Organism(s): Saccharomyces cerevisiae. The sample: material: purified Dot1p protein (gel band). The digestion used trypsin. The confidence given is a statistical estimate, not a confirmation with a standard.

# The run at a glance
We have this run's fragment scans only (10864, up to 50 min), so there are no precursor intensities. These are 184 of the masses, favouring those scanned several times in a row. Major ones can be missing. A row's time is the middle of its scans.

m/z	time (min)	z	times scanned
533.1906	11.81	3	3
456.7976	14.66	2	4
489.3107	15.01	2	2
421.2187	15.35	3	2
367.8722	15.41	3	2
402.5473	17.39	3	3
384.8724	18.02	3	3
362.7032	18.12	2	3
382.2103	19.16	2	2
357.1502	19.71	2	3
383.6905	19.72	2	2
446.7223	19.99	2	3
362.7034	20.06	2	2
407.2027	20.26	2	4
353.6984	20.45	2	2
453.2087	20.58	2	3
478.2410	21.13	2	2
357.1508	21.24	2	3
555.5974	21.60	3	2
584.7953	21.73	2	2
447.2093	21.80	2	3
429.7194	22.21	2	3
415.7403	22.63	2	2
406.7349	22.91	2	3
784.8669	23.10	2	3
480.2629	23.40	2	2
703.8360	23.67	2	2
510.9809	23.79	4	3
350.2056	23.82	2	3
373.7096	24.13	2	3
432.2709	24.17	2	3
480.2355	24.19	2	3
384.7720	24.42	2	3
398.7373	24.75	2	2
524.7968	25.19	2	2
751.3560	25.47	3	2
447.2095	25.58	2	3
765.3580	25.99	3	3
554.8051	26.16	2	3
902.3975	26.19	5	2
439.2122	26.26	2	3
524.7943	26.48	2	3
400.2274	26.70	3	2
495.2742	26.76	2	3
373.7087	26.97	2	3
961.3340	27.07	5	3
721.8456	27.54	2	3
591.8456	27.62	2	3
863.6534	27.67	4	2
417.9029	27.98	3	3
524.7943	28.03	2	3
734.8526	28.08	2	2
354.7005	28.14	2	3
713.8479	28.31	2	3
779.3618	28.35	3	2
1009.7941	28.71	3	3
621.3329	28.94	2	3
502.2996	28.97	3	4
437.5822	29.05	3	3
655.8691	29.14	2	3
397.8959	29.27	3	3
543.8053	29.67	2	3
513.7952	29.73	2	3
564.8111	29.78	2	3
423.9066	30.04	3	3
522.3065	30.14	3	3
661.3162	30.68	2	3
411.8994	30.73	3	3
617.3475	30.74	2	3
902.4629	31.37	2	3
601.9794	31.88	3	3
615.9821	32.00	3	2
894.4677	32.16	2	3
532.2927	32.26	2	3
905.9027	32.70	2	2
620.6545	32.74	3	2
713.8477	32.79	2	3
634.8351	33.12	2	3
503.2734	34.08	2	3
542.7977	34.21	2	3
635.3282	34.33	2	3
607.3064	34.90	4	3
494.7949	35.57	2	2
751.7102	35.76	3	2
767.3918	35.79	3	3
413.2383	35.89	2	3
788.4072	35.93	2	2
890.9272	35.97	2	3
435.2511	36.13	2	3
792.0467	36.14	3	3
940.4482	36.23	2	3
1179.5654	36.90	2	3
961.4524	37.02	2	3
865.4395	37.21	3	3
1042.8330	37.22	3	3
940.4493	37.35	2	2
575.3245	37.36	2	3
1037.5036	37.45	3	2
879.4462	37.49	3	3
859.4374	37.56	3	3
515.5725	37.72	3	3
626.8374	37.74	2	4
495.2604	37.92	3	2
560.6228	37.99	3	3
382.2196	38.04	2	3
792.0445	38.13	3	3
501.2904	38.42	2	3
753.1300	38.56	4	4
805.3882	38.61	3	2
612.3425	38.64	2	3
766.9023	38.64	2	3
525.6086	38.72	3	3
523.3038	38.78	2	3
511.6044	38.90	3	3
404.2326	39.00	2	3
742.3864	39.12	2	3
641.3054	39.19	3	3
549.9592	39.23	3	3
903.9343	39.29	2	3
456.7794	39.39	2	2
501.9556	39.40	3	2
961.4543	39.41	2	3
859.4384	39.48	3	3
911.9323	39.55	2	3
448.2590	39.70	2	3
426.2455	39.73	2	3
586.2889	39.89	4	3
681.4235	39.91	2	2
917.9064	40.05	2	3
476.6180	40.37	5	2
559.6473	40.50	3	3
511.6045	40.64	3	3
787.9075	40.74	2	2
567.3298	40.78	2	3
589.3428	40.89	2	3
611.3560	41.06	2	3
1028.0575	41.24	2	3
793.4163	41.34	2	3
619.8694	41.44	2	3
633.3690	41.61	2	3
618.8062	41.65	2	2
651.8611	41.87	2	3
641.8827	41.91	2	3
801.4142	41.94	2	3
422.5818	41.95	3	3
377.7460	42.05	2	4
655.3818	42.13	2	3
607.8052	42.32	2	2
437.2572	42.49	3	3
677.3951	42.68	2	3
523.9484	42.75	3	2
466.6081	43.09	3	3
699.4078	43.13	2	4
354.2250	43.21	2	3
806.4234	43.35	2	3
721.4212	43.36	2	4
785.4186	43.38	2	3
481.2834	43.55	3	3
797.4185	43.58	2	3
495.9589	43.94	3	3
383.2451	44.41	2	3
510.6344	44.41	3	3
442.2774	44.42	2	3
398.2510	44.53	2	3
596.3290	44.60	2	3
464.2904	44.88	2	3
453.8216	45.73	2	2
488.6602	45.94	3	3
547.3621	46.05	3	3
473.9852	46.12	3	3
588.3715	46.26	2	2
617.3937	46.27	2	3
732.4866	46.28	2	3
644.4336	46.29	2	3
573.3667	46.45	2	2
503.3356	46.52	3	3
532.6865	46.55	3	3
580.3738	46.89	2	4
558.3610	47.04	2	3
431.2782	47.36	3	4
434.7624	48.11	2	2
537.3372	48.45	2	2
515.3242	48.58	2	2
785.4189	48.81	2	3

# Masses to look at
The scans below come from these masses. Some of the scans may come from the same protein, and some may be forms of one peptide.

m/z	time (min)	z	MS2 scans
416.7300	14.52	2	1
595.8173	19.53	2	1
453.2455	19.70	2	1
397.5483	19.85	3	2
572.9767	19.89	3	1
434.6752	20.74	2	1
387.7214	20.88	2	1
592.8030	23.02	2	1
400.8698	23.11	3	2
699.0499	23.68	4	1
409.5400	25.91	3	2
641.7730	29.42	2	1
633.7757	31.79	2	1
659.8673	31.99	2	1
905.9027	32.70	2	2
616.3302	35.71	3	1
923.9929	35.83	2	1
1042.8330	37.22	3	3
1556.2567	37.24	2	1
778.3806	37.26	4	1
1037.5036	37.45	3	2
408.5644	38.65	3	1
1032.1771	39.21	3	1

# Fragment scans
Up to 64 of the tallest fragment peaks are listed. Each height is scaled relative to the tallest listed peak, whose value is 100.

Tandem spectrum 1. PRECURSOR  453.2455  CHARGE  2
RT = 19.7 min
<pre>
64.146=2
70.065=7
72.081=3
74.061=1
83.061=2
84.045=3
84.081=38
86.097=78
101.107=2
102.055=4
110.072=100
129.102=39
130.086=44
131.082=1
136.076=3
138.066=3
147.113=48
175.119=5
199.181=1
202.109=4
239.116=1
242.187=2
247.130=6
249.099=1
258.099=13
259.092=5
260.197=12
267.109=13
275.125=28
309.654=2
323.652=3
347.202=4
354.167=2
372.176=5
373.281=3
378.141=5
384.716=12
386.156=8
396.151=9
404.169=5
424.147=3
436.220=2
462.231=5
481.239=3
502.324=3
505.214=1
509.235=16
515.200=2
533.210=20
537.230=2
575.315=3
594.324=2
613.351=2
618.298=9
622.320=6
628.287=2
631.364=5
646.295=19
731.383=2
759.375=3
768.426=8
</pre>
Plausible peptides:
- HHEELLK (very strong)
Source protein: Serine/threonine-protein kinase HRK1 (HRK1, Q08732)
Peak identities: E-H2O immonium = 84.045; K-NH3 immonium = 84.081; L/I immonium = 86.097; K immonium = 101.107; E immonium = 102.055; H immonium = 110.072; y1-H2O = 129.102; y1-NH3 = 130.086; y1 = 147.113; y2-H2O = 242.187; a2 = 247.130; internal-EE = 259.092; y2 = 260.197; b4++ = 267.109; b2 = 275.125; b5++ = 323.652; internal-EEL-H2O = 354.167; internal-EEL = 372.176; y3 = 373.281; internal-HEE-H2O = 378.141; y6++ = 384.716; b3-H2O = 386.156; internal-HEE = 396.151; b3 = 404.169; y4 = 502.324; a4 = 505.214; internal-HEEL = 509.235; b4-H2O = 515.200; b4 = 533.210; y5-H2O = 613.351; a5 = 618.298; b5-H2O = 628.287; y5 = 631.364; b5 = 646.295; a6 = 731.383; b6 = 759.375; y6 = 768.426

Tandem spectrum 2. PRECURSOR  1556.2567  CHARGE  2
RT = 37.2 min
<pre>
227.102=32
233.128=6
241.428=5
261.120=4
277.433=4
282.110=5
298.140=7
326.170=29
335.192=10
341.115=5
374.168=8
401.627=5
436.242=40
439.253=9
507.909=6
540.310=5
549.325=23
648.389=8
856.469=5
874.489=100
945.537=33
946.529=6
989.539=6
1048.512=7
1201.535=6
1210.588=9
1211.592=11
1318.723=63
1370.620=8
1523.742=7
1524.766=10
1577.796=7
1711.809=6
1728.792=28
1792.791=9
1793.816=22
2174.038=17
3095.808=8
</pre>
Plausible peptides:
- YPFEDGVTM[Oxidation]AHGIVGSDPYLAPEVITSTK selected as M+1 (strong)
Source protein: Serine/threonine-protein kinase HRK1 (HRK1, Q08732)
Peak identities: internal-PE = 227.102; a2 = 233.128; b2 = 261.120; internal-APE = 298.140; internal-PEV = 326.170; y3 = 335.192; y4 = 436.242; internal-PEVI = 439.253; y5 = 549.325; y6 = 648.389; y8-H2O = 856.469; y8 = 874.489; y9 = 945.537; y12 = 1318.723; y15 = 1577.796; b17-CH4SO = 1728.792; b17 = 1792.791

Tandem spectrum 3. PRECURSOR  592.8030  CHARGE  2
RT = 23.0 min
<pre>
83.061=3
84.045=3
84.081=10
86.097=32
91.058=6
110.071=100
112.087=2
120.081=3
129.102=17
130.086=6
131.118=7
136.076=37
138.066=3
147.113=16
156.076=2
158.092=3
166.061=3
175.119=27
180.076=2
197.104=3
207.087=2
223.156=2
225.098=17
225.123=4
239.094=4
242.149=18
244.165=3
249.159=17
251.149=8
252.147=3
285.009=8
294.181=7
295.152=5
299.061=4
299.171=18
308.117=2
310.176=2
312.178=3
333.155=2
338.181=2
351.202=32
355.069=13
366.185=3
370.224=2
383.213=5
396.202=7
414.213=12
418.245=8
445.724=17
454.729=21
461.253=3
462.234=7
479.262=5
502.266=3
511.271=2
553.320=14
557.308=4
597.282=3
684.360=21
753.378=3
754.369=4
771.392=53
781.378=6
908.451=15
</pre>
Plausible peptides:
- YLHSMGLAHR (very strong)
Source protein: Serine/threonine-protein kinase HRK1 (HRK1, Q08732) (or a close relative)
Peak identities: L/I immonium = 86.097; H immonium = 110.071; R-NH3 immonium = 112.087; Y immonium = 136.076; y1-NH3 = 158.092; y1 = 175.119; internal-HS-CO = 197.104; internal-HS-H2O = 207.087; internal-LH-CO = 223.156; internal-HS = 225.098; internal-GLA = 242.149; a2 = 249.159; internal-LH = 251.149; y2-NH3 = 295.152; y2 = 312.178; internal-LHS = 338.181; y3-NH3 = 366.185; y3 = 383.213; b3-H2O = 396.202; b3 = 414.213; y8-H2O++ = 445.724; y8++ = 454.729; y9-H2O++ = 502.266; y9++ = 511.271; y5 = 553.320; y6 = 684.360; y7-H2O = 753.378; y7-NH3 = 754.369; y7 = 771.392; y8 = 908.451

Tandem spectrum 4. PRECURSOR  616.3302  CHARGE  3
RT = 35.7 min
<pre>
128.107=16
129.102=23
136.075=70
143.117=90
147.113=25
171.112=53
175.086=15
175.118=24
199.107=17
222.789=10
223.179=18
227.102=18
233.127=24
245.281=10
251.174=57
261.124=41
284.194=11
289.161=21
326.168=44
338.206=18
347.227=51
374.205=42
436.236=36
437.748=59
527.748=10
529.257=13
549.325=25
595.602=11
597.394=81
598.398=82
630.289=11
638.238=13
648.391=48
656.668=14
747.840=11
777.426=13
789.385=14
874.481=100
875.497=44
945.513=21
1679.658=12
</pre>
Plausible peptides:
- GIVGSDPYLAPEVITSTK (very strong)
Source protein: Serine/threonine-protein kinase HRK1 (HRK1, Q08732)
Peak identities: y1-H2O = 129.102; Y immonium = 136.075; a2 = 143.117; y1 = 147.113; b2 = 171.112; internal-PE-CO = 199.107; internal-PE = 227.102; internal-PY-CO = 233.127; internal-PY = 261.124; internal-PEV = 326.168; internal-PYL = 374.205; y4 = 436.236; y8++ = 437.748; b6 = 529.257; y5 = 549.325; y6 = 648.391; y7 = 777.426; b8 = 789.385; y8 = 874.481; y9 = 945.513

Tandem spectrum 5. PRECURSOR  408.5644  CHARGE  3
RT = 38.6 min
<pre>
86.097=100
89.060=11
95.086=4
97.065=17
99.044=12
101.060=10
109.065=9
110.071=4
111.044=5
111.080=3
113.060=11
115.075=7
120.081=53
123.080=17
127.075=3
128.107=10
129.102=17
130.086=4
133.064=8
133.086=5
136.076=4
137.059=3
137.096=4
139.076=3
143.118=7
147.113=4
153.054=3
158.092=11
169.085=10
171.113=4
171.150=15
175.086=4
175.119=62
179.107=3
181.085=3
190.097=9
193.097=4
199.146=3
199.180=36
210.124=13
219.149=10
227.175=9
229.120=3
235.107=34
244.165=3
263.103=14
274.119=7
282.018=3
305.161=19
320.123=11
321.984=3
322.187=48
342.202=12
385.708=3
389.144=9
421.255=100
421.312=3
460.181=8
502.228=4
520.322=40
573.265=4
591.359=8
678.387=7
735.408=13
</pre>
Plausible peptides:
- LIDFGSAVVFR (very strong)
Source protein: Serine/threonine-protein kinase HRK1 (HRK1, Q08732)
Peak identities: L/I immonium = 86.097; F immonium = 120.081; internal-AV-CO = 143.118; y1-NH3 = 158.092; internal-AV = 171.113; internal-VV-CO = 171.150; y1 = 175.119; internal-VV = 199.146; a2 = 199.180; b2 = 227.175; internal-DF-CO = 235.107; internal-DF = 263.103; y2-NH3 = 305.161; internal-DFG = 320.123; y2 = 322.187; b3 = 342.202; y3 = 421.255; y4 = 520.322; y5 = 591.359; y6 = 678.387; y7 = 735.408

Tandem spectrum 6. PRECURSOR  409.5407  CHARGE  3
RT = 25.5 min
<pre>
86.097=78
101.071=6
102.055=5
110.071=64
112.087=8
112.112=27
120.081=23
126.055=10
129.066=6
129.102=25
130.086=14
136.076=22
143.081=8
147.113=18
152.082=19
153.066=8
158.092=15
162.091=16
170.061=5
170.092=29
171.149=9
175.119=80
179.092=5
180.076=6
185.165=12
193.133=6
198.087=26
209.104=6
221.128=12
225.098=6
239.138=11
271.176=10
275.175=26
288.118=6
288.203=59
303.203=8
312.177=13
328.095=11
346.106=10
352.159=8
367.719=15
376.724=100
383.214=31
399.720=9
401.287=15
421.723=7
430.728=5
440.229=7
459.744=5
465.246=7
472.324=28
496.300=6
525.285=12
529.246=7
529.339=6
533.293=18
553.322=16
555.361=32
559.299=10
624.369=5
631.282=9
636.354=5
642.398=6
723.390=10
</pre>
Compared with scan 3, this peptide measures about 42.01 Da heavier. Recurring here: scan 3's y1, y2, y3 and y5.
Plausible peptides:
- [Delta:H(2)C(2)]-YLHSM[Oxidation]GLAHR (strong)
Source protein: Serine/threonine-protein kinase HRK1 (HRK1, Q08732) (or a close relative)
Peak identities: L/I immonium = 86.097; H immonium = 110.071; R-NH3 immonium = 112.087; Y immonium = 136.076; y1-NH3 = 158.092; a1 = 162.091; y1 = 175.119; a2 = 275.175; y2 = 312.177; y3 = 383.214; b3 = 440.229; y4 = 496.300; y5 = 553.322; y6-CH4SO = 636.354; y7-CH4SO = 723.390

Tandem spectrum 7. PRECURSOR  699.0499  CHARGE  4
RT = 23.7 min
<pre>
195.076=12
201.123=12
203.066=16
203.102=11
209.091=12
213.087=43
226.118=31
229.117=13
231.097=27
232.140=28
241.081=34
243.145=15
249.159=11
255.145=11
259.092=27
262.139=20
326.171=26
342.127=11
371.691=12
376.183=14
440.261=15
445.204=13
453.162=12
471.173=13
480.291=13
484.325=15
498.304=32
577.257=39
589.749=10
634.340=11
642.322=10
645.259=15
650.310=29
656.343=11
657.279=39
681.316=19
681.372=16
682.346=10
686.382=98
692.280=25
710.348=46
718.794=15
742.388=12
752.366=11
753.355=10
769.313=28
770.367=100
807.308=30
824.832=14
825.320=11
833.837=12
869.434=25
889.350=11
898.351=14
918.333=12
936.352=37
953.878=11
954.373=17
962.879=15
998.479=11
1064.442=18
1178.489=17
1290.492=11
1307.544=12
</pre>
Plausible peptides:
- SDNKPDIVEEETEENKEDDSNNDK (very strong)
Source protein: Serine/threonine-protein kinase HRK1 (HRK1, Q08732)
Peak identities: internal-DI-CO = 201.123; b2 = 203.066; internal-ET-CO = 203.102; internal-PD = 213.087; internal-DI = 229.117; internal-ET = 231.097; internal-EE-H2O = 241.081; internal-NK = 243.145; internal-EE = 259.092; y2 = 262.139; internal-PDI = 326.171; y3 = 376.183; b4 = 445.204; y5 = 577.257; y10++ = 589.749; y11-H2O++ = 645.259; b6 = 657.279; y6 = 692.280; y12++ = 718.794; y13++ = 769.313; b7 = 770.367; y7 = 807.308; y14-H2O++ = 824.832; y14-NH3++ = 825.320; y14++ = 833.837; b8 = 869.434; y15-H2O++ = 889.350; y15++ = 898.351; y8-H2O = 918.333; y8 = 936.352; y16-H2O++ = 953.878; y16-NH3++ = 954.373; y16++ = 962.879; b9 = 998.479; y9 = 1064.442; y10 = 1178.489; y11-NH3 = 1290.492; y11 = 1307.544

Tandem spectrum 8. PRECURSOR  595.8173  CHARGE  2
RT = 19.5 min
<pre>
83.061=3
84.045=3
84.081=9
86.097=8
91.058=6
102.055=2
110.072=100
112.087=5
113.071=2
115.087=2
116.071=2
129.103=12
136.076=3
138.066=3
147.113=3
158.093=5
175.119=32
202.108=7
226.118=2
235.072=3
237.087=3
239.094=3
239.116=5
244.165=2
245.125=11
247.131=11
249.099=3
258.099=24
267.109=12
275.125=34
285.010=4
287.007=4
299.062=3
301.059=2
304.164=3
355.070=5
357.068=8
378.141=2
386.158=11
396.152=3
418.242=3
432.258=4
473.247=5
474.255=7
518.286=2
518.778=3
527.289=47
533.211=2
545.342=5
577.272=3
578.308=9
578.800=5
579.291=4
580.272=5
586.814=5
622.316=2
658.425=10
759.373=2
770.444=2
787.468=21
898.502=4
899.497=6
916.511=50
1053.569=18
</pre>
Relative to scan 1, this peptide measures about 285.14 Da heavier. Shared peaks include scan 1's b2, b4, b4++ and b6. Moved by the same mass: scan 1's y1 to 432.258 (y3 here), y2 to 545.342 (y4 here), y3 to 658.425 (y5 here), y4 to 787.468 (y6 here), y5 to 916.511 (y7 here).
Plausible peptides:
- HHEELLKER (very strong)
Source protein: Serine/threonine-protein kinase HRK1 (HRK1, Q08732)
Peak identities: E-H2O immonium = 84.045; K-NH3 immonium = 84.081; L/I immonium = 86.097; E immonium = 102.055; H immonium = 110.072; R-NH3 immonium = 112.087; y1-NH3 = 158.093; y1 = 175.119; a2 = 247.131; b4++ = 267.109; b2 = 275.125; y2 = 304.164; internal-HEE-H2O = 378.141; b3-H2O = 386.158; internal-HEE = 396.152; y3 = 432.258; y8-H2O++ = 518.286; y8-NH3++ = 518.778; y8++ = 527.289; b4 = 533.211; y4 = 545.342; precursor-H2O++ = 586.814; y5 = 658.425; b6 = 759.373; y6-NH3 = 770.444; y6 = 787.468; y7-H2O = 898.502; y7 = 916.511; y8 = 1053.569

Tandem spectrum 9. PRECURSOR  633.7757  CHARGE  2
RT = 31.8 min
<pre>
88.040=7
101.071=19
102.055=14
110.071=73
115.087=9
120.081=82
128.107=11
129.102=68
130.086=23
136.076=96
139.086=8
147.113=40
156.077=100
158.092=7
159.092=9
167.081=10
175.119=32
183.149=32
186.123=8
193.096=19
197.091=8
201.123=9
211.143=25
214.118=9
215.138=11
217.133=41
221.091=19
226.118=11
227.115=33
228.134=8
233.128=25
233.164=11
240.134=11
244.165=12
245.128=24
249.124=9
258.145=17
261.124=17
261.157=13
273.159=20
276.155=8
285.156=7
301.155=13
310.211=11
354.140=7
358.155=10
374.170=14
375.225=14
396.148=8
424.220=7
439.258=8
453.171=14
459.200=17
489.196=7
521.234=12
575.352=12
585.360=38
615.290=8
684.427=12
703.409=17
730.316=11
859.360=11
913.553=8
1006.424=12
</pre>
Plausible peptides:
- YPFEDGVTMAH (very strong)
Source protein: Serine/threonine-protein kinase HRK1 (HRK1, Q08732)
Peak identities: D immonium = 88.040; E immonium = 102.055; H immonium = 110.071; F immonium = 120.081; Y immonium = 136.076; y1 = 156.077; y2 = 227.115; a2 = 233.128; internal-GVT-H2O = 240.134; internal-GVT = 258.145; b2 = 261.124; y3 = 358.155; internal-PFE = 374.170; y4 = 459.200; internal-PFED = 489.196; y6 = 615.290; y7 = 730.316; y8 = 859.360; y9 = 1006.424

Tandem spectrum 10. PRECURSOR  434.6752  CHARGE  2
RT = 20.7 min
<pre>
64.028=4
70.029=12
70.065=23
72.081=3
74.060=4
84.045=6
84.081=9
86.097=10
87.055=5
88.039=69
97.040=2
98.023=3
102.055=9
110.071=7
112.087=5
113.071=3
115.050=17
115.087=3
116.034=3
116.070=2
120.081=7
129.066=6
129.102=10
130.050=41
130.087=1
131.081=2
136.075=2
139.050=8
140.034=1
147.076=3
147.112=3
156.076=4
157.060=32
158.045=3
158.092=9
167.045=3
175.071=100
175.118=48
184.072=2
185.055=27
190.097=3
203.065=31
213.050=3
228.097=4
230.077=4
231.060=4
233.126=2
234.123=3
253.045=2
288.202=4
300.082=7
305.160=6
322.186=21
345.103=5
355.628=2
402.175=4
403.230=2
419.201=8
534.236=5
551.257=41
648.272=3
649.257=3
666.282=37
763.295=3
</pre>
Plausible peptides:
- DSDDNFR (very strong)
Source protein: Serine/threonine-protein kinase HRK1 (HRK1, Q08732)
Peak identities: N immonium = 87.055; a1 = 88.039; R-NH3 immonium = 112.087; F immonium = 120.081; y1-NH3 = 158.092; a2 = 175.071; y1 = 175.118; b2-H2O = 185.055; b2 = 203.065; internal-DN = 230.077; internal-DD = 231.060; b3-H2O = 300.082; y2-NH3 = 305.160; y2 = 322.186; internal-DDN = 345.103; y3-NH3 = 419.201; y4 = 551.257; y5-H2O = 648.272; y5-NH3 = 649.257; y5 = 666.282

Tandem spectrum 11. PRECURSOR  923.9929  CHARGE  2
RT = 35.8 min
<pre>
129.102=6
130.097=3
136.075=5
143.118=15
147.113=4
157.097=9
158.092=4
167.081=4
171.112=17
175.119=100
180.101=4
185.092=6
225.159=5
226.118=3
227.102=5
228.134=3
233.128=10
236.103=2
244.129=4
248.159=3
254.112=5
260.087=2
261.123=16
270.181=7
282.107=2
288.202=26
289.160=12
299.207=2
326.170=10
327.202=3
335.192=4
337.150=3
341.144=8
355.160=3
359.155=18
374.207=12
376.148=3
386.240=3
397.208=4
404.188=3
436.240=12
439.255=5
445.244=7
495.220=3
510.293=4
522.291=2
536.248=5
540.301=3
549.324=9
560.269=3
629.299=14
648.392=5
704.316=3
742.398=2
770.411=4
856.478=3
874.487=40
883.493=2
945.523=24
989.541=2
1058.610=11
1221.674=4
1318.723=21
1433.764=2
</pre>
Same neutral mass as scan 4, in a different charge state and at about the same time. Recurring here: that scan's b2, y1, y4, y5, y6, y8 and y9.
Plausible peptides:
- GIVGSDPYLAPEVITSTK (very strong)
Source protein: Serine/threonine-protein kinase HRK1 (HRK1, Q08732)
Peak identities: y1-H2O = 129.102; Y immonium = 136.075; a2 = 143.118; y1 = 147.113; b2 = 171.112; internal-VGS-H2O = 226.118; internal-VGS = 244.129; y2 = 248.159; internal-GSD = 260.087; b3 = 270.181; a4 = 299.207; internal-PEV = 326.170; b4 = 327.202; y3 = 335.192; internal-VGSD = 359.155; internal-PYL = 374.207; internal-DPY = 376.148; internal-APEV = 397.208; y4 = 436.240; internal-PEVI = 439.255; internal-PYLA = 445.244; internal-PEVIT = 540.301; y5 = 549.324; y6 = 648.392; y8-H2O = 856.478; y8 = 874.487; y9 = 945.523; y10 = 1058.610; y11 = 1221.674; y12 = 1318.723

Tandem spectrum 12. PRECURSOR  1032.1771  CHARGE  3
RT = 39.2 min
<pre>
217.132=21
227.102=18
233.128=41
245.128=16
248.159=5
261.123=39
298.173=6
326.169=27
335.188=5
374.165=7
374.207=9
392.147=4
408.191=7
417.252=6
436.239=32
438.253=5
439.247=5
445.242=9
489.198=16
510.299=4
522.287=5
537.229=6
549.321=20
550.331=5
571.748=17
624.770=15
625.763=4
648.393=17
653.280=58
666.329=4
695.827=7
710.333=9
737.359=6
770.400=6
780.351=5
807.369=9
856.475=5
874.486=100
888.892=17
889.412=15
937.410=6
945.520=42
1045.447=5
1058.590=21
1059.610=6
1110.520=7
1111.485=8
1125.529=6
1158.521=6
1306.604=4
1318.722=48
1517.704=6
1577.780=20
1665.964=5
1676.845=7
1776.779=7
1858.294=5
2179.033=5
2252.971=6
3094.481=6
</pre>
Relative to scan 11, the neutral mass is about 1247.54 Da heavier. Shared peaks include that scan's y3, y4, y5, y6, y8, y9, y10 and y12. Shifted by that mass: scan 11's b3 to 1517.704 (b14 here).
Plausible peptides:
- YPFEDGVTMAHGIVGSDPYLAPEVITSTK (very strong)
Source protein: Serine/threonine-protein kinase HRK1 (HRK1, Q08732)
Peak identities: internal-PF-CO = 217.132; internal-PE = 227.102; a2 = 233.128; internal-PF = 245.128; y2 = 248.159; b2 = 261.123; internal-PEV = 326.169; y3 = 335.188; internal-PYL = 374.207; b3 = 408.191; y4 = 436.239; internal-PYLA = 445.242; internal-PFED = 489.198; b4 = 537.229; y5 = 549.321; b11++ = 624.770; y6 = 648.393; b12++ = 653.280; y8-H2O = 856.475; y8 = 874.486; b17++ = 888.892; b18++ = 937.410; y9 = 945.520; y10 = 1058.590; b10 = 1111.485; y12 = 1318.722; b14 = 1517.704; y15 = 1577.780; y16 = 1676.845; b17 = 1776.779; precursor = 3094.481

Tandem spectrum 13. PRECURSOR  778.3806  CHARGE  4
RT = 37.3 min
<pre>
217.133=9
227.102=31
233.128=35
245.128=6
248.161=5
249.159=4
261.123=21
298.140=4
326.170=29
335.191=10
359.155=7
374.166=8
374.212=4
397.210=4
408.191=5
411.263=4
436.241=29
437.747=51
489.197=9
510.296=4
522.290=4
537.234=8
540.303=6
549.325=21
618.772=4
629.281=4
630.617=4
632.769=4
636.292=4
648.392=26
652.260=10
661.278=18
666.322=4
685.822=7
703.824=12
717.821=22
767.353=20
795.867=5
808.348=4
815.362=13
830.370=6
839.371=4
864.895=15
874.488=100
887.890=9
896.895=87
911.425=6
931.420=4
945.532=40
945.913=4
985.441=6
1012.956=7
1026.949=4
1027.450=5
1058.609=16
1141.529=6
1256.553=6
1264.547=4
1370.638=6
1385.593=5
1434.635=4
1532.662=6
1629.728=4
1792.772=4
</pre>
Compared with scan 12, this peptide measures about 15.98 Da heavier. The peaks in common include scan 12's y2, y3, y4, y5, y6, y8, y9 and y10. Shifted by that mass, divided by the ion's charge: scan 12's b11++ to 632.769, b12++ to 661.278, b17 to 1792.772, b17++ to 896.895.
Plausible peptides:
- YPFEDGVTM[Oxidation]AHGIVGSDPYLAPEVITSTK (very strong)
Source protein: Serine/threonine-protein kinase HRK1 (HRK1, Q08732)
Peak identities: internal-PF-CO = 217.133; internal-PE = 227.102; a2 = 233.128; internal-PF = 245.128; y2 = 248.161; b2 = 261.123; internal-APE = 298.140; internal-PEV = 326.170; y3 = 335.191; internal-VGSD = 359.155; internal-APEV = 397.210; b3 = 408.191; y4 = 436.241; y8++ = 437.747; internal-PFED = 489.197; b4 = 537.234; internal-PEVIT = 540.303; y5 = 549.325; b11++ = 632.769; y6 = 648.392; b5 = 652.260; b12++ = 661.278; b13++ = 717.821; b14++ = 767.353; b15++ = 795.867; b7 = 808.348; b16-H2O++ = 830.370; y8 = 874.488; b17-H2O++ = 887.890; b17++ = 896.895; y9 = 945.532; b19++ = 1026.949; b19++ isotope = 1027.450; y10 = 1058.609; b13-CH4SO = 1370.638; b13 = 1434.635; b17 = 1792.772

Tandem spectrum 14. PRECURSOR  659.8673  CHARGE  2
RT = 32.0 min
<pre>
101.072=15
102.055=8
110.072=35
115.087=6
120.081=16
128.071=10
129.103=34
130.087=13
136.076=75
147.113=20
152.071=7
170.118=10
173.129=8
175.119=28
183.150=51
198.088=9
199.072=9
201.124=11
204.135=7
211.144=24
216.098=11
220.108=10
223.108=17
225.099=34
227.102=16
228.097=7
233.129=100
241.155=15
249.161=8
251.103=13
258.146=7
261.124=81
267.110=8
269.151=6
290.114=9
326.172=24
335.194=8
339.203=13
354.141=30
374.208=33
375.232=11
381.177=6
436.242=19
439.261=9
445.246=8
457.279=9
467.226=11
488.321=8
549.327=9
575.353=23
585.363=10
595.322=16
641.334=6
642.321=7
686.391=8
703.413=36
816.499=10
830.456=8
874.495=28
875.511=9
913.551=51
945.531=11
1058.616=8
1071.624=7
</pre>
Relative to scan 4, this peptide measures about 528.25 Da lighter. Recurring here: that scan's y1, y4, y5, y8 and y9.
Plausible peptides:
- PYLAPEVITSTK (very strong)
Source protein: Serine/threonine-protein kinase HRK1 (HRK1, Q08732)
Peak identities: E immonium = 102.055; y1-H2O = 129.103; y1-NH3 = 130.087; Y immonium = 136.076; y1 = 147.113; a2 = 233.129; b2 = 261.124; internal-PEV = 326.172; y3 = 335.194; b3 = 374.208; y4 = 436.242; b4 = 445.246; y5 = 549.327; y8 = 874.495; y9 = 945.531; y10 = 1058.616

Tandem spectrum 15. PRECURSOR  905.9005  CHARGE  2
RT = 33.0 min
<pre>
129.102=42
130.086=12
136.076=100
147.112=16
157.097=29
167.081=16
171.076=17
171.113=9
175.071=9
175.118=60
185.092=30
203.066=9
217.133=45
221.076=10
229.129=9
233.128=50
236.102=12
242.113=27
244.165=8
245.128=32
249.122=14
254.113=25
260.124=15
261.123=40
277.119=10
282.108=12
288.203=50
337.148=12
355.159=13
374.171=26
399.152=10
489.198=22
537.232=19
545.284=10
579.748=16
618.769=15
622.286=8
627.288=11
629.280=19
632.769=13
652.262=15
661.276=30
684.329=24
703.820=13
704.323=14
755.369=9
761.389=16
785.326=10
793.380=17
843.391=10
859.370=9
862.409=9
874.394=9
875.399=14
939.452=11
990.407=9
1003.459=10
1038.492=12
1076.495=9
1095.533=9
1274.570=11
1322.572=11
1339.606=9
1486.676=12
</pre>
Relative to scan 13, this peptide measures about 1299.71 Da lighter. Shared peaks include that scan's b2, b4, b5, b11++ and b12++.
Plausible peptides:
- YPFEDGVTM[Oxidation]AHGIVGSD (very strong)
Source protein: Serine/threonine-protein kinase HRK1 (HRK1, Q08732)
Peak identities: Y immonium = 136.076; y2-H2O = 203.066; y2 = 221.076; a2 = 233.128; b2 = 261.123; internal-PFE = 374.171; internal-PFED = 489.198; b4 = 537.232; b11++ = 632.769; b5 = 652.262; b12++ = 661.276; y7 = 684.329; y8 = 755.369; y10-CH4SO = 939.452; y10 = 1003.459; y13 = 1274.570; y14-CH4SO = 1339.606; y15-CH4SO = 1486.676

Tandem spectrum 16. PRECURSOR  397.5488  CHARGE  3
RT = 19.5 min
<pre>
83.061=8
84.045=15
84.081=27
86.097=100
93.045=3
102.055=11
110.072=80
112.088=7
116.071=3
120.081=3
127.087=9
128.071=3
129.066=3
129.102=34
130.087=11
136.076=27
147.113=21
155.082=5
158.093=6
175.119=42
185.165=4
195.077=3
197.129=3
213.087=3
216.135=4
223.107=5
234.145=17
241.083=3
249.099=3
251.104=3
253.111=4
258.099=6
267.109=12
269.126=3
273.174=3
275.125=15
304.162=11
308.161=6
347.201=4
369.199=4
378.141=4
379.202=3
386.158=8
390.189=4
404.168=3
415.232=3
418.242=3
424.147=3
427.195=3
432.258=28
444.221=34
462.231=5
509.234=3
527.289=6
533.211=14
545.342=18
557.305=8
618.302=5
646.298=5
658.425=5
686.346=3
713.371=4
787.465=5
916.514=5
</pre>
Same neutral mass as scan 8, in a different charge state and at about the same time. Shared peaks include that scan's y1, y2, y3, y4, y5, y6, y7 and y8++.
Plausible peptides:
- HHEELLKER (very strong)
Source protein: Serine/threonine-protein kinase HRK1 (HRK1, Q08732)
Peak identities: E-H2O immonium = 84.045; K-NH3 immonium = 84.081; L/I immonium = 86.097; E immonium = 102.055; H immonium = 110.072; R-NH3 immonium = 112.088; y1-NH3 = 158.093; y1 = 175.119; b4++ = 267.109; y4++ = 273.174; b2 = 275.125; y2 = 304.162; b3-H2O = 386.158; b3 = 404.168; y3-NH3 = 415.232; y3 = 432.258; internal-HEEL = 509.234; y8++ = 527.289; b4 = 533.211; y4 = 545.342; a5 = 618.302; b5 = 646.298; y5 = 658.425; y6 = 787.465; y7 = 916.514

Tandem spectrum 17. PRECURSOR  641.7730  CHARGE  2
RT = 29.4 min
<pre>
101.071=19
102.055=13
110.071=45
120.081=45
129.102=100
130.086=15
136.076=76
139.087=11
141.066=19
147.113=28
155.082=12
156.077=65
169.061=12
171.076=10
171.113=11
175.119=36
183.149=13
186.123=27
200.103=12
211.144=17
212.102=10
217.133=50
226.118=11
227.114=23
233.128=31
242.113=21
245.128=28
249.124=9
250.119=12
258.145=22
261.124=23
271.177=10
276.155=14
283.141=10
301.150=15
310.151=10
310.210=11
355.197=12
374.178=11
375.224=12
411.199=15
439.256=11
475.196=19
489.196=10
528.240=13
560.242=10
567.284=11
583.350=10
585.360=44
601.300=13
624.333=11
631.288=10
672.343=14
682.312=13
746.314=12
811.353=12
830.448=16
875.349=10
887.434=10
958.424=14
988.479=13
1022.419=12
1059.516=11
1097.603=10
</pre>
Compared with scan 9, this peptide measures about 15.99 Da heavier. The peaks in common include that scan's b2, y1 and y2. Moved by the same mass: scan 9's y4 to 475.196, y6 to 631.288, y7 to 746.314, y8 to 875.349, y9 to 1022.419.
Plausible peptides:
- YPFEDGVTM[Oxidation]AH (very strong)
Source protein: Serine/threonine-protein kinase HRK1 (HRK1, Q08732)
Peak identities: E immonium = 102.055; H immonium = 110.071; F immonium = 120.081; Y immonium = 136.076; y1 = 156.077; y2 = 227.114; a2 = 233.128; internal-GVT = 258.145; b2 = 261.124; y3-CH4SO = 310.151; y4-CH4SO = 411.199; y4 = 475.196; internal-PFED = 489.196; y10-CH4SO++ = 528.240; y10++ = 560.242; y6-CH4SO = 567.284; y6 = 631.288; y7-CH4SO = 682.312; y7 = 746.314; y8-CH4SO = 811.353; y8 = 875.349; y9-CH4SO = 958.424; y9 = 1022.419

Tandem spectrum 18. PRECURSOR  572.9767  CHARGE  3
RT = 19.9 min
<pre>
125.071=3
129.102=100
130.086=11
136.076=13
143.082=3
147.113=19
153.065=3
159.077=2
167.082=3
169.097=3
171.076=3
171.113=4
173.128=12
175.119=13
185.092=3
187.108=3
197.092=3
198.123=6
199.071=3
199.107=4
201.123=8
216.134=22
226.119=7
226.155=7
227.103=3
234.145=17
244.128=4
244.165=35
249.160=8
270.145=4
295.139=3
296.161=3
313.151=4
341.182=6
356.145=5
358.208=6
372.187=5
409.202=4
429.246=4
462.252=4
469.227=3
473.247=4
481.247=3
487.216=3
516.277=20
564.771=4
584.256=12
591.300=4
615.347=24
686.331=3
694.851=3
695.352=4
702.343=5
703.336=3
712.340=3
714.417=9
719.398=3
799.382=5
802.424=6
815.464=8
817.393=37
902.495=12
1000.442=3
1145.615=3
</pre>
Plausible peptides:
- ISKNEN[Deamidated]KSTVVSANPK (moderate)
- ISKN[Deamidated]ENKSTVVSANPK (very weak)
The doubt is over which residue is modified.
Source protein: Serine/threonine-protein kinase HRK1 (HRK1, Q08732)
Peak identities (first sequence): y1-H2O = 129.102; y1-NH3 = 130.086; y1 = 147.113; a2 = 173.128; b2 = 201.123; y2-H2O = 226.155; y2 = 244.165; y3-NH3 = 341.182; y3 = 358.208; internal-KNE = 372.187; y4 = 429.246; internal-KNEN[Deamidated] = 487.216; y5 = 516.277; y6 = 615.347; y13++ = 694.851; y13++ isotope = 695.352; y7 = 714.417; y15++ = 802.424; y8 = 815.464; y9 = 902.495; y11 = 1145.615

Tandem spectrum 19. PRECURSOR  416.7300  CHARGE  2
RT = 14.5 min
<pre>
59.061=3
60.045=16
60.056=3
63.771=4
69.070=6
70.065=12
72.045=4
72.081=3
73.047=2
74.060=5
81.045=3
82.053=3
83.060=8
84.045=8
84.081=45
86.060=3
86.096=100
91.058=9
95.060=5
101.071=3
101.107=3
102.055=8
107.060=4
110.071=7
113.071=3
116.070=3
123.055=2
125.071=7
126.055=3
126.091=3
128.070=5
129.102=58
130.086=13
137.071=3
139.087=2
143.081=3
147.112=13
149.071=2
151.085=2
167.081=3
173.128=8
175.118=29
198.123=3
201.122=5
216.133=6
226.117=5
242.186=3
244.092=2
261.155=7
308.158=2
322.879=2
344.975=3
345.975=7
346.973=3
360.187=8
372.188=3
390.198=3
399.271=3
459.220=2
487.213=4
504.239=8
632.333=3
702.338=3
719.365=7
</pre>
Plausible peptides:
- ISKNENK (very strong)
Source protein: Serine/threonine-protein kinase HRK1 (HRK1, Q08732)
Peak identities: S immonium = 60.045; E-H2O immonium = 84.045; K-NH3 immonium = 84.081; L/I immonium = 86.096; K immonium = 101.107; E immonium = 102.055; y1-H2O = 129.102; y1-NH3 = 130.086; y1 = 147.112; a2 = 173.128; b2 = 201.122; y2 = 261.155; y5-NH3++ = 308.158; y6++ = 360.187; y3-H2O = 372.188; y3 = 390.198; internal-SKNE = 459.220; y4-NH3 = 487.213; y4 = 504.239; y5 = 632.333; y6-NH3 = 702.338; y6 = 719.365

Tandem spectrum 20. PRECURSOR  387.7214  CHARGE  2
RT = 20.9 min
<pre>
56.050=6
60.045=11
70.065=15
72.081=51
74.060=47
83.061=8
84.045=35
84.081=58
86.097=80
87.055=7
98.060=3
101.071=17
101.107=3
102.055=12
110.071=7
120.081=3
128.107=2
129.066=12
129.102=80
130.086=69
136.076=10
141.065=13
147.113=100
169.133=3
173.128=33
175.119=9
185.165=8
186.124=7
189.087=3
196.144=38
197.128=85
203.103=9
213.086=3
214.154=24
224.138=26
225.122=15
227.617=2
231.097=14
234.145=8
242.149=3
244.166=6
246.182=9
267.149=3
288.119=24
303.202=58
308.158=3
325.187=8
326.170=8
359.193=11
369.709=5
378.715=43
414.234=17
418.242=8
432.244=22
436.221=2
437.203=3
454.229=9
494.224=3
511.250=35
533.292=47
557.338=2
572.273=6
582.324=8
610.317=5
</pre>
Plausible peptides:
- QLTEGVK (very strong)
Source protein: Serine/threonine-protein kinase HRK1 (HRK1, Q08732)
Peak identities: V immonium = 72.081; T immonium = 74.060; E-H2O immonium = 84.045; K-NH3 immonium = 84.081; L/I immonium = 86.097; a1 = 101.071; K immonium = 101.107; E immonium = 102.055; y1-H2O = 129.102; y1-NH3 = 130.086; y1 = 147.113; internal-TE-CO = 203.103; internal-TE-H2O = 213.086; a2 = 214.154; b2-H2O = 224.138; b2-NH3 = 225.122; internal-TE = 231.097; b2 = 242.149; y2 = 246.182; y5++ = 267.149; internal-TEG = 288.119; y3 = 303.202; b3-H2O = 325.187; b3-NH3 = 326.170; precursor-H2O++ = 378.715; y4-H2O = 414.234; y4 = 432.244; b4-H2O = 454.229; b5-H2O = 511.250; y5 = 533.292; b6-H2O = 610.317

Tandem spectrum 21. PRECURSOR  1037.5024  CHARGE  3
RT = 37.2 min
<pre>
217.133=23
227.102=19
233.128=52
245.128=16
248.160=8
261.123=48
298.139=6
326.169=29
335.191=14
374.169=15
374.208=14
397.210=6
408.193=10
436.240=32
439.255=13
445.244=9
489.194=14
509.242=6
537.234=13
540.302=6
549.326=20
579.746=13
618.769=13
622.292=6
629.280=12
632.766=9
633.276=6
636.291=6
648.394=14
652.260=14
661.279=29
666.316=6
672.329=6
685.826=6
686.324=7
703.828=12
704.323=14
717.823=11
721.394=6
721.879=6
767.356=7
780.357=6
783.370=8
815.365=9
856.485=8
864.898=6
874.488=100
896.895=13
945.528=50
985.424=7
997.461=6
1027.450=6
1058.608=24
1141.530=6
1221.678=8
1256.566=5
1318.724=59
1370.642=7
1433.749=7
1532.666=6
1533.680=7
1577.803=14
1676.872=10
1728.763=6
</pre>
Same neutral mass as scan 13, at another charge and at about the same time. Recurring here: scan 13's y2, y3, y4, y5, y6, y8, y9 and y10.
Plausible peptides:
- YPFEDGVTM[Oxidation]AHGIVGSDPYLAPEVITSTK (very strong)
Source protein: Serine/threonine-protein kinase HRK1 (HRK1, Q08732)
Peak identities: internal-PF-CO = 217.133; internal-PE = 227.102; a2 = 233.128; internal-PF = 245.128; y2 = 248.160; b2 = 261.123; internal-APE = 298.139; internal-PEV = 326.169; y3 = 335.191; internal-PFE = 374.169; internal-PYL = 374.208; internal-APEV = 397.210; b3 = 408.193; y4 = 436.240; internal-PEVI = 439.255; internal-PYLA = 445.244; internal-PFED = 489.194; a4 = 509.242; b4 = 537.234; internal-PEVIT = 540.302; y5 = 549.326; b11++ = 632.766; y6 = 648.394; b5 = 652.260; b12++ = 661.279; b13++ = 717.823; b14++ = 767.356; y8-H2O = 856.485; y8 = 874.488; b17++ = 896.895; y9 = 945.528; y10 = 1058.608; y11 = 1221.678; y12 = 1318.724; b13-CH4SO = 1370.642; y13 = 1433.749; y15 = 1577.803; y16 = 1676.872

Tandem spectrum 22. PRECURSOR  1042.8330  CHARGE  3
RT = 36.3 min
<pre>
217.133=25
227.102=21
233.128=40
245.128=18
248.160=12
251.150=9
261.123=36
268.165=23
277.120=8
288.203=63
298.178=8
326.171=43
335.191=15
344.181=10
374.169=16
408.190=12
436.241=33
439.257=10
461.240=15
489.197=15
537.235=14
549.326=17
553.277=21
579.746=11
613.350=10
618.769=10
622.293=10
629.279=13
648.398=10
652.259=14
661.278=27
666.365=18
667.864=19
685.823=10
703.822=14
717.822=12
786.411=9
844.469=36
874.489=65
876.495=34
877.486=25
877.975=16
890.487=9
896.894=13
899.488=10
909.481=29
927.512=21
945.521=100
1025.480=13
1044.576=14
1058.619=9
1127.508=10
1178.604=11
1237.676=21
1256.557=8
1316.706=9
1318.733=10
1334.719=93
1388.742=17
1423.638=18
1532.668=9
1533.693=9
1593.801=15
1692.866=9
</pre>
Against scan 13, this peptide measures about 15.98 Da heavier. Recurring here: that scan's y2, y3, y4, y5, y6, y8, y9 and y10.
Plausible peptides:
- YPFEDGVTM[Oxidation]AHGIVGSDP[Oxidation]YLAPEVITSTK (moderate)
Source protein: Serine/threonine-protein kinase HRK1 (HRK1, Q08732), if the peptide is right
Peak identities: internal-PF-CO = 217.133; internal-PE = 227.102; a2 = 233.128; internal-PF = 245.128; y2 = 248.160; b2 = 261.123; internal-FE = 277.120; internal-PEV = 326.171; y3 = 335.191; internal-PFE = 374.169; b3 = 408.190; y4 = 436.241; internal-PEVI = 439.257; internal-P[Oxidation]YLA = 461.240; internal-PFED = 489.197; b4 = 537.235; y5 = 549.326; y6 = 648.398; b5 = 652.259; b12++ = 661.278; y12++ = 667.864; b13++ = 717.822; y8 = 874.489; b17++ = 896.894; y9-H2O = 927.512; y9 = 945.521; y10 = 1058.619; y12-H2O = 1316.706; y12 = 1334.719; b14 = 1533.693; y15 = 1593.801; y16 = 1692.866

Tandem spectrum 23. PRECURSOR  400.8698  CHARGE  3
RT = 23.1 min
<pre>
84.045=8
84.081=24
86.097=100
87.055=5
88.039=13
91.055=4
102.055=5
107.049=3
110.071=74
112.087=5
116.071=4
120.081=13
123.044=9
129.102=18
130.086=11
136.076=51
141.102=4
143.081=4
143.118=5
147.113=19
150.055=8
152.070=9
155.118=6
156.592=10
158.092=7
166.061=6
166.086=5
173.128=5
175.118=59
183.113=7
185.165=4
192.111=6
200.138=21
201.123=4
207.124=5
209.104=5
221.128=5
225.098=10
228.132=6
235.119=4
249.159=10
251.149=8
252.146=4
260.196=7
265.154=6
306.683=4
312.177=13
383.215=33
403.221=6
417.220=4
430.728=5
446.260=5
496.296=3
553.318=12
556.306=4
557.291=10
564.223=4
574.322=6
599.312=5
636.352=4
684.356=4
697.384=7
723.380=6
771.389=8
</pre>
Relative to scan 3, the neutral mass is about 16.00 Da heavier. Shared peaks include scan 3's y1, y2, y3 and y5.
Plausible peptides:
- YLHSM[Oxidation]GLAHR (strong)
- YLH[Oxidation]SMGLAHR (very weak)
The doubt is over which residue is modified.
Source protein: Serine/threonine-protein kinase HRK1 (HRK1, Q08732) (or a close relative)
Peak identities (first sequence): L/I immonium = 86.097; H immonium = 110.071; R-NH3 immonium = 112.087; Y immonium = 136.076; y2++ = 156.592; y1-NH3 = 158.092; y1 = 175.118; y3++ = 192.111; internal-AH = 209.104; internal-HS = 225.098; a2 = 249.159; internal-LH = 251.149; y2 = 312.177; y3 = 383.215; y4 = 496.296; y5 = 553.318; y6-CH4SO = 636.352

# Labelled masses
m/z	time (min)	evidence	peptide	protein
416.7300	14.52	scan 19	ISKNENK	HRK1
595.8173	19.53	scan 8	HHEELLKER	HRK1
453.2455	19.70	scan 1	HHEELLK	HRK1
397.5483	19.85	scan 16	HHEELLKER	HRK1
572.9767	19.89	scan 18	ISKNEN[Deamidated]KSTVVSANPK (site uncertain)	HRK1
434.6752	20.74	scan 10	DSDDNFR	HRK1
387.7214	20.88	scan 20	QLTEGVK	HRK1
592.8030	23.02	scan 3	YLHSMGLAHR	HRK1 (or a close relative)
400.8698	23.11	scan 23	YLHSM[Oxidation]GLAHR (site uncertain)	HRK1 (or a close relative)
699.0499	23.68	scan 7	SDNKPDIVEEETEENKEDDSNNDK	HRK1
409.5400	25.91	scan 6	[Delta:H(2)C(2)]-YLHSM[Oxidation]GLAHR	HRK1 (or a close relative)
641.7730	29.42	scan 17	YPFEDGVTM[Oxidation]AH	HRK1
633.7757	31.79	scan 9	YPFEDGVTMAH	HRK1
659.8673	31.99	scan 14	PYLAPEVITSTK	HRK1
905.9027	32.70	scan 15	YPFEDGVTM[Oxidation]AHGIVGSD	HRK1
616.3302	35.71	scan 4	GIVGSDPYLAPEVITSTK	HRK1
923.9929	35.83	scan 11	GIVGSDPYLAPEVITSTK	HRK1
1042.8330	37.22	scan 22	YPFEDGVTM[Oxidation]AHGIVGSDP[Oxidation]YLAPEVITSTK (uncertain)	HRK1, if the peptide is right
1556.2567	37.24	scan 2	YPFEDGVTM[Oxidation]AHGIVGSDPYLAPEVITSTK selected as M+1	HRK1
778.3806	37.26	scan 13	YPFEDGVTM[Oxidation]AHGIVGSDPYLAPEVITSTK	HRK1
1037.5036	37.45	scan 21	YPFEDGVTM[Oxidation]AHGIVGSDPYLAPEVITSTK	HRK1
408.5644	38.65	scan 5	LIDFGSAVVFR	HRK1
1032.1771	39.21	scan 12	YPFEDGVTMAHGIVGSDPYLAPEVITSTK	HRK1

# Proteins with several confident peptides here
- Scans 1, 2, 3, 4, 5, 6, 7, 8, 9, 10, 11, 12, 13, 14, 15, 16, 17, 18, 19, 20, 21 and 23: 14 peptides of Serine/threonine-protein kinase HRK1 (HRK1, Q08732). These scans cover residues 323-339, 356-395, 426-432, 450-458, 503-526 and 542-557 of its 759 residues. 1 of the peptides could also come from a close relative. Scan 22 may belong here too.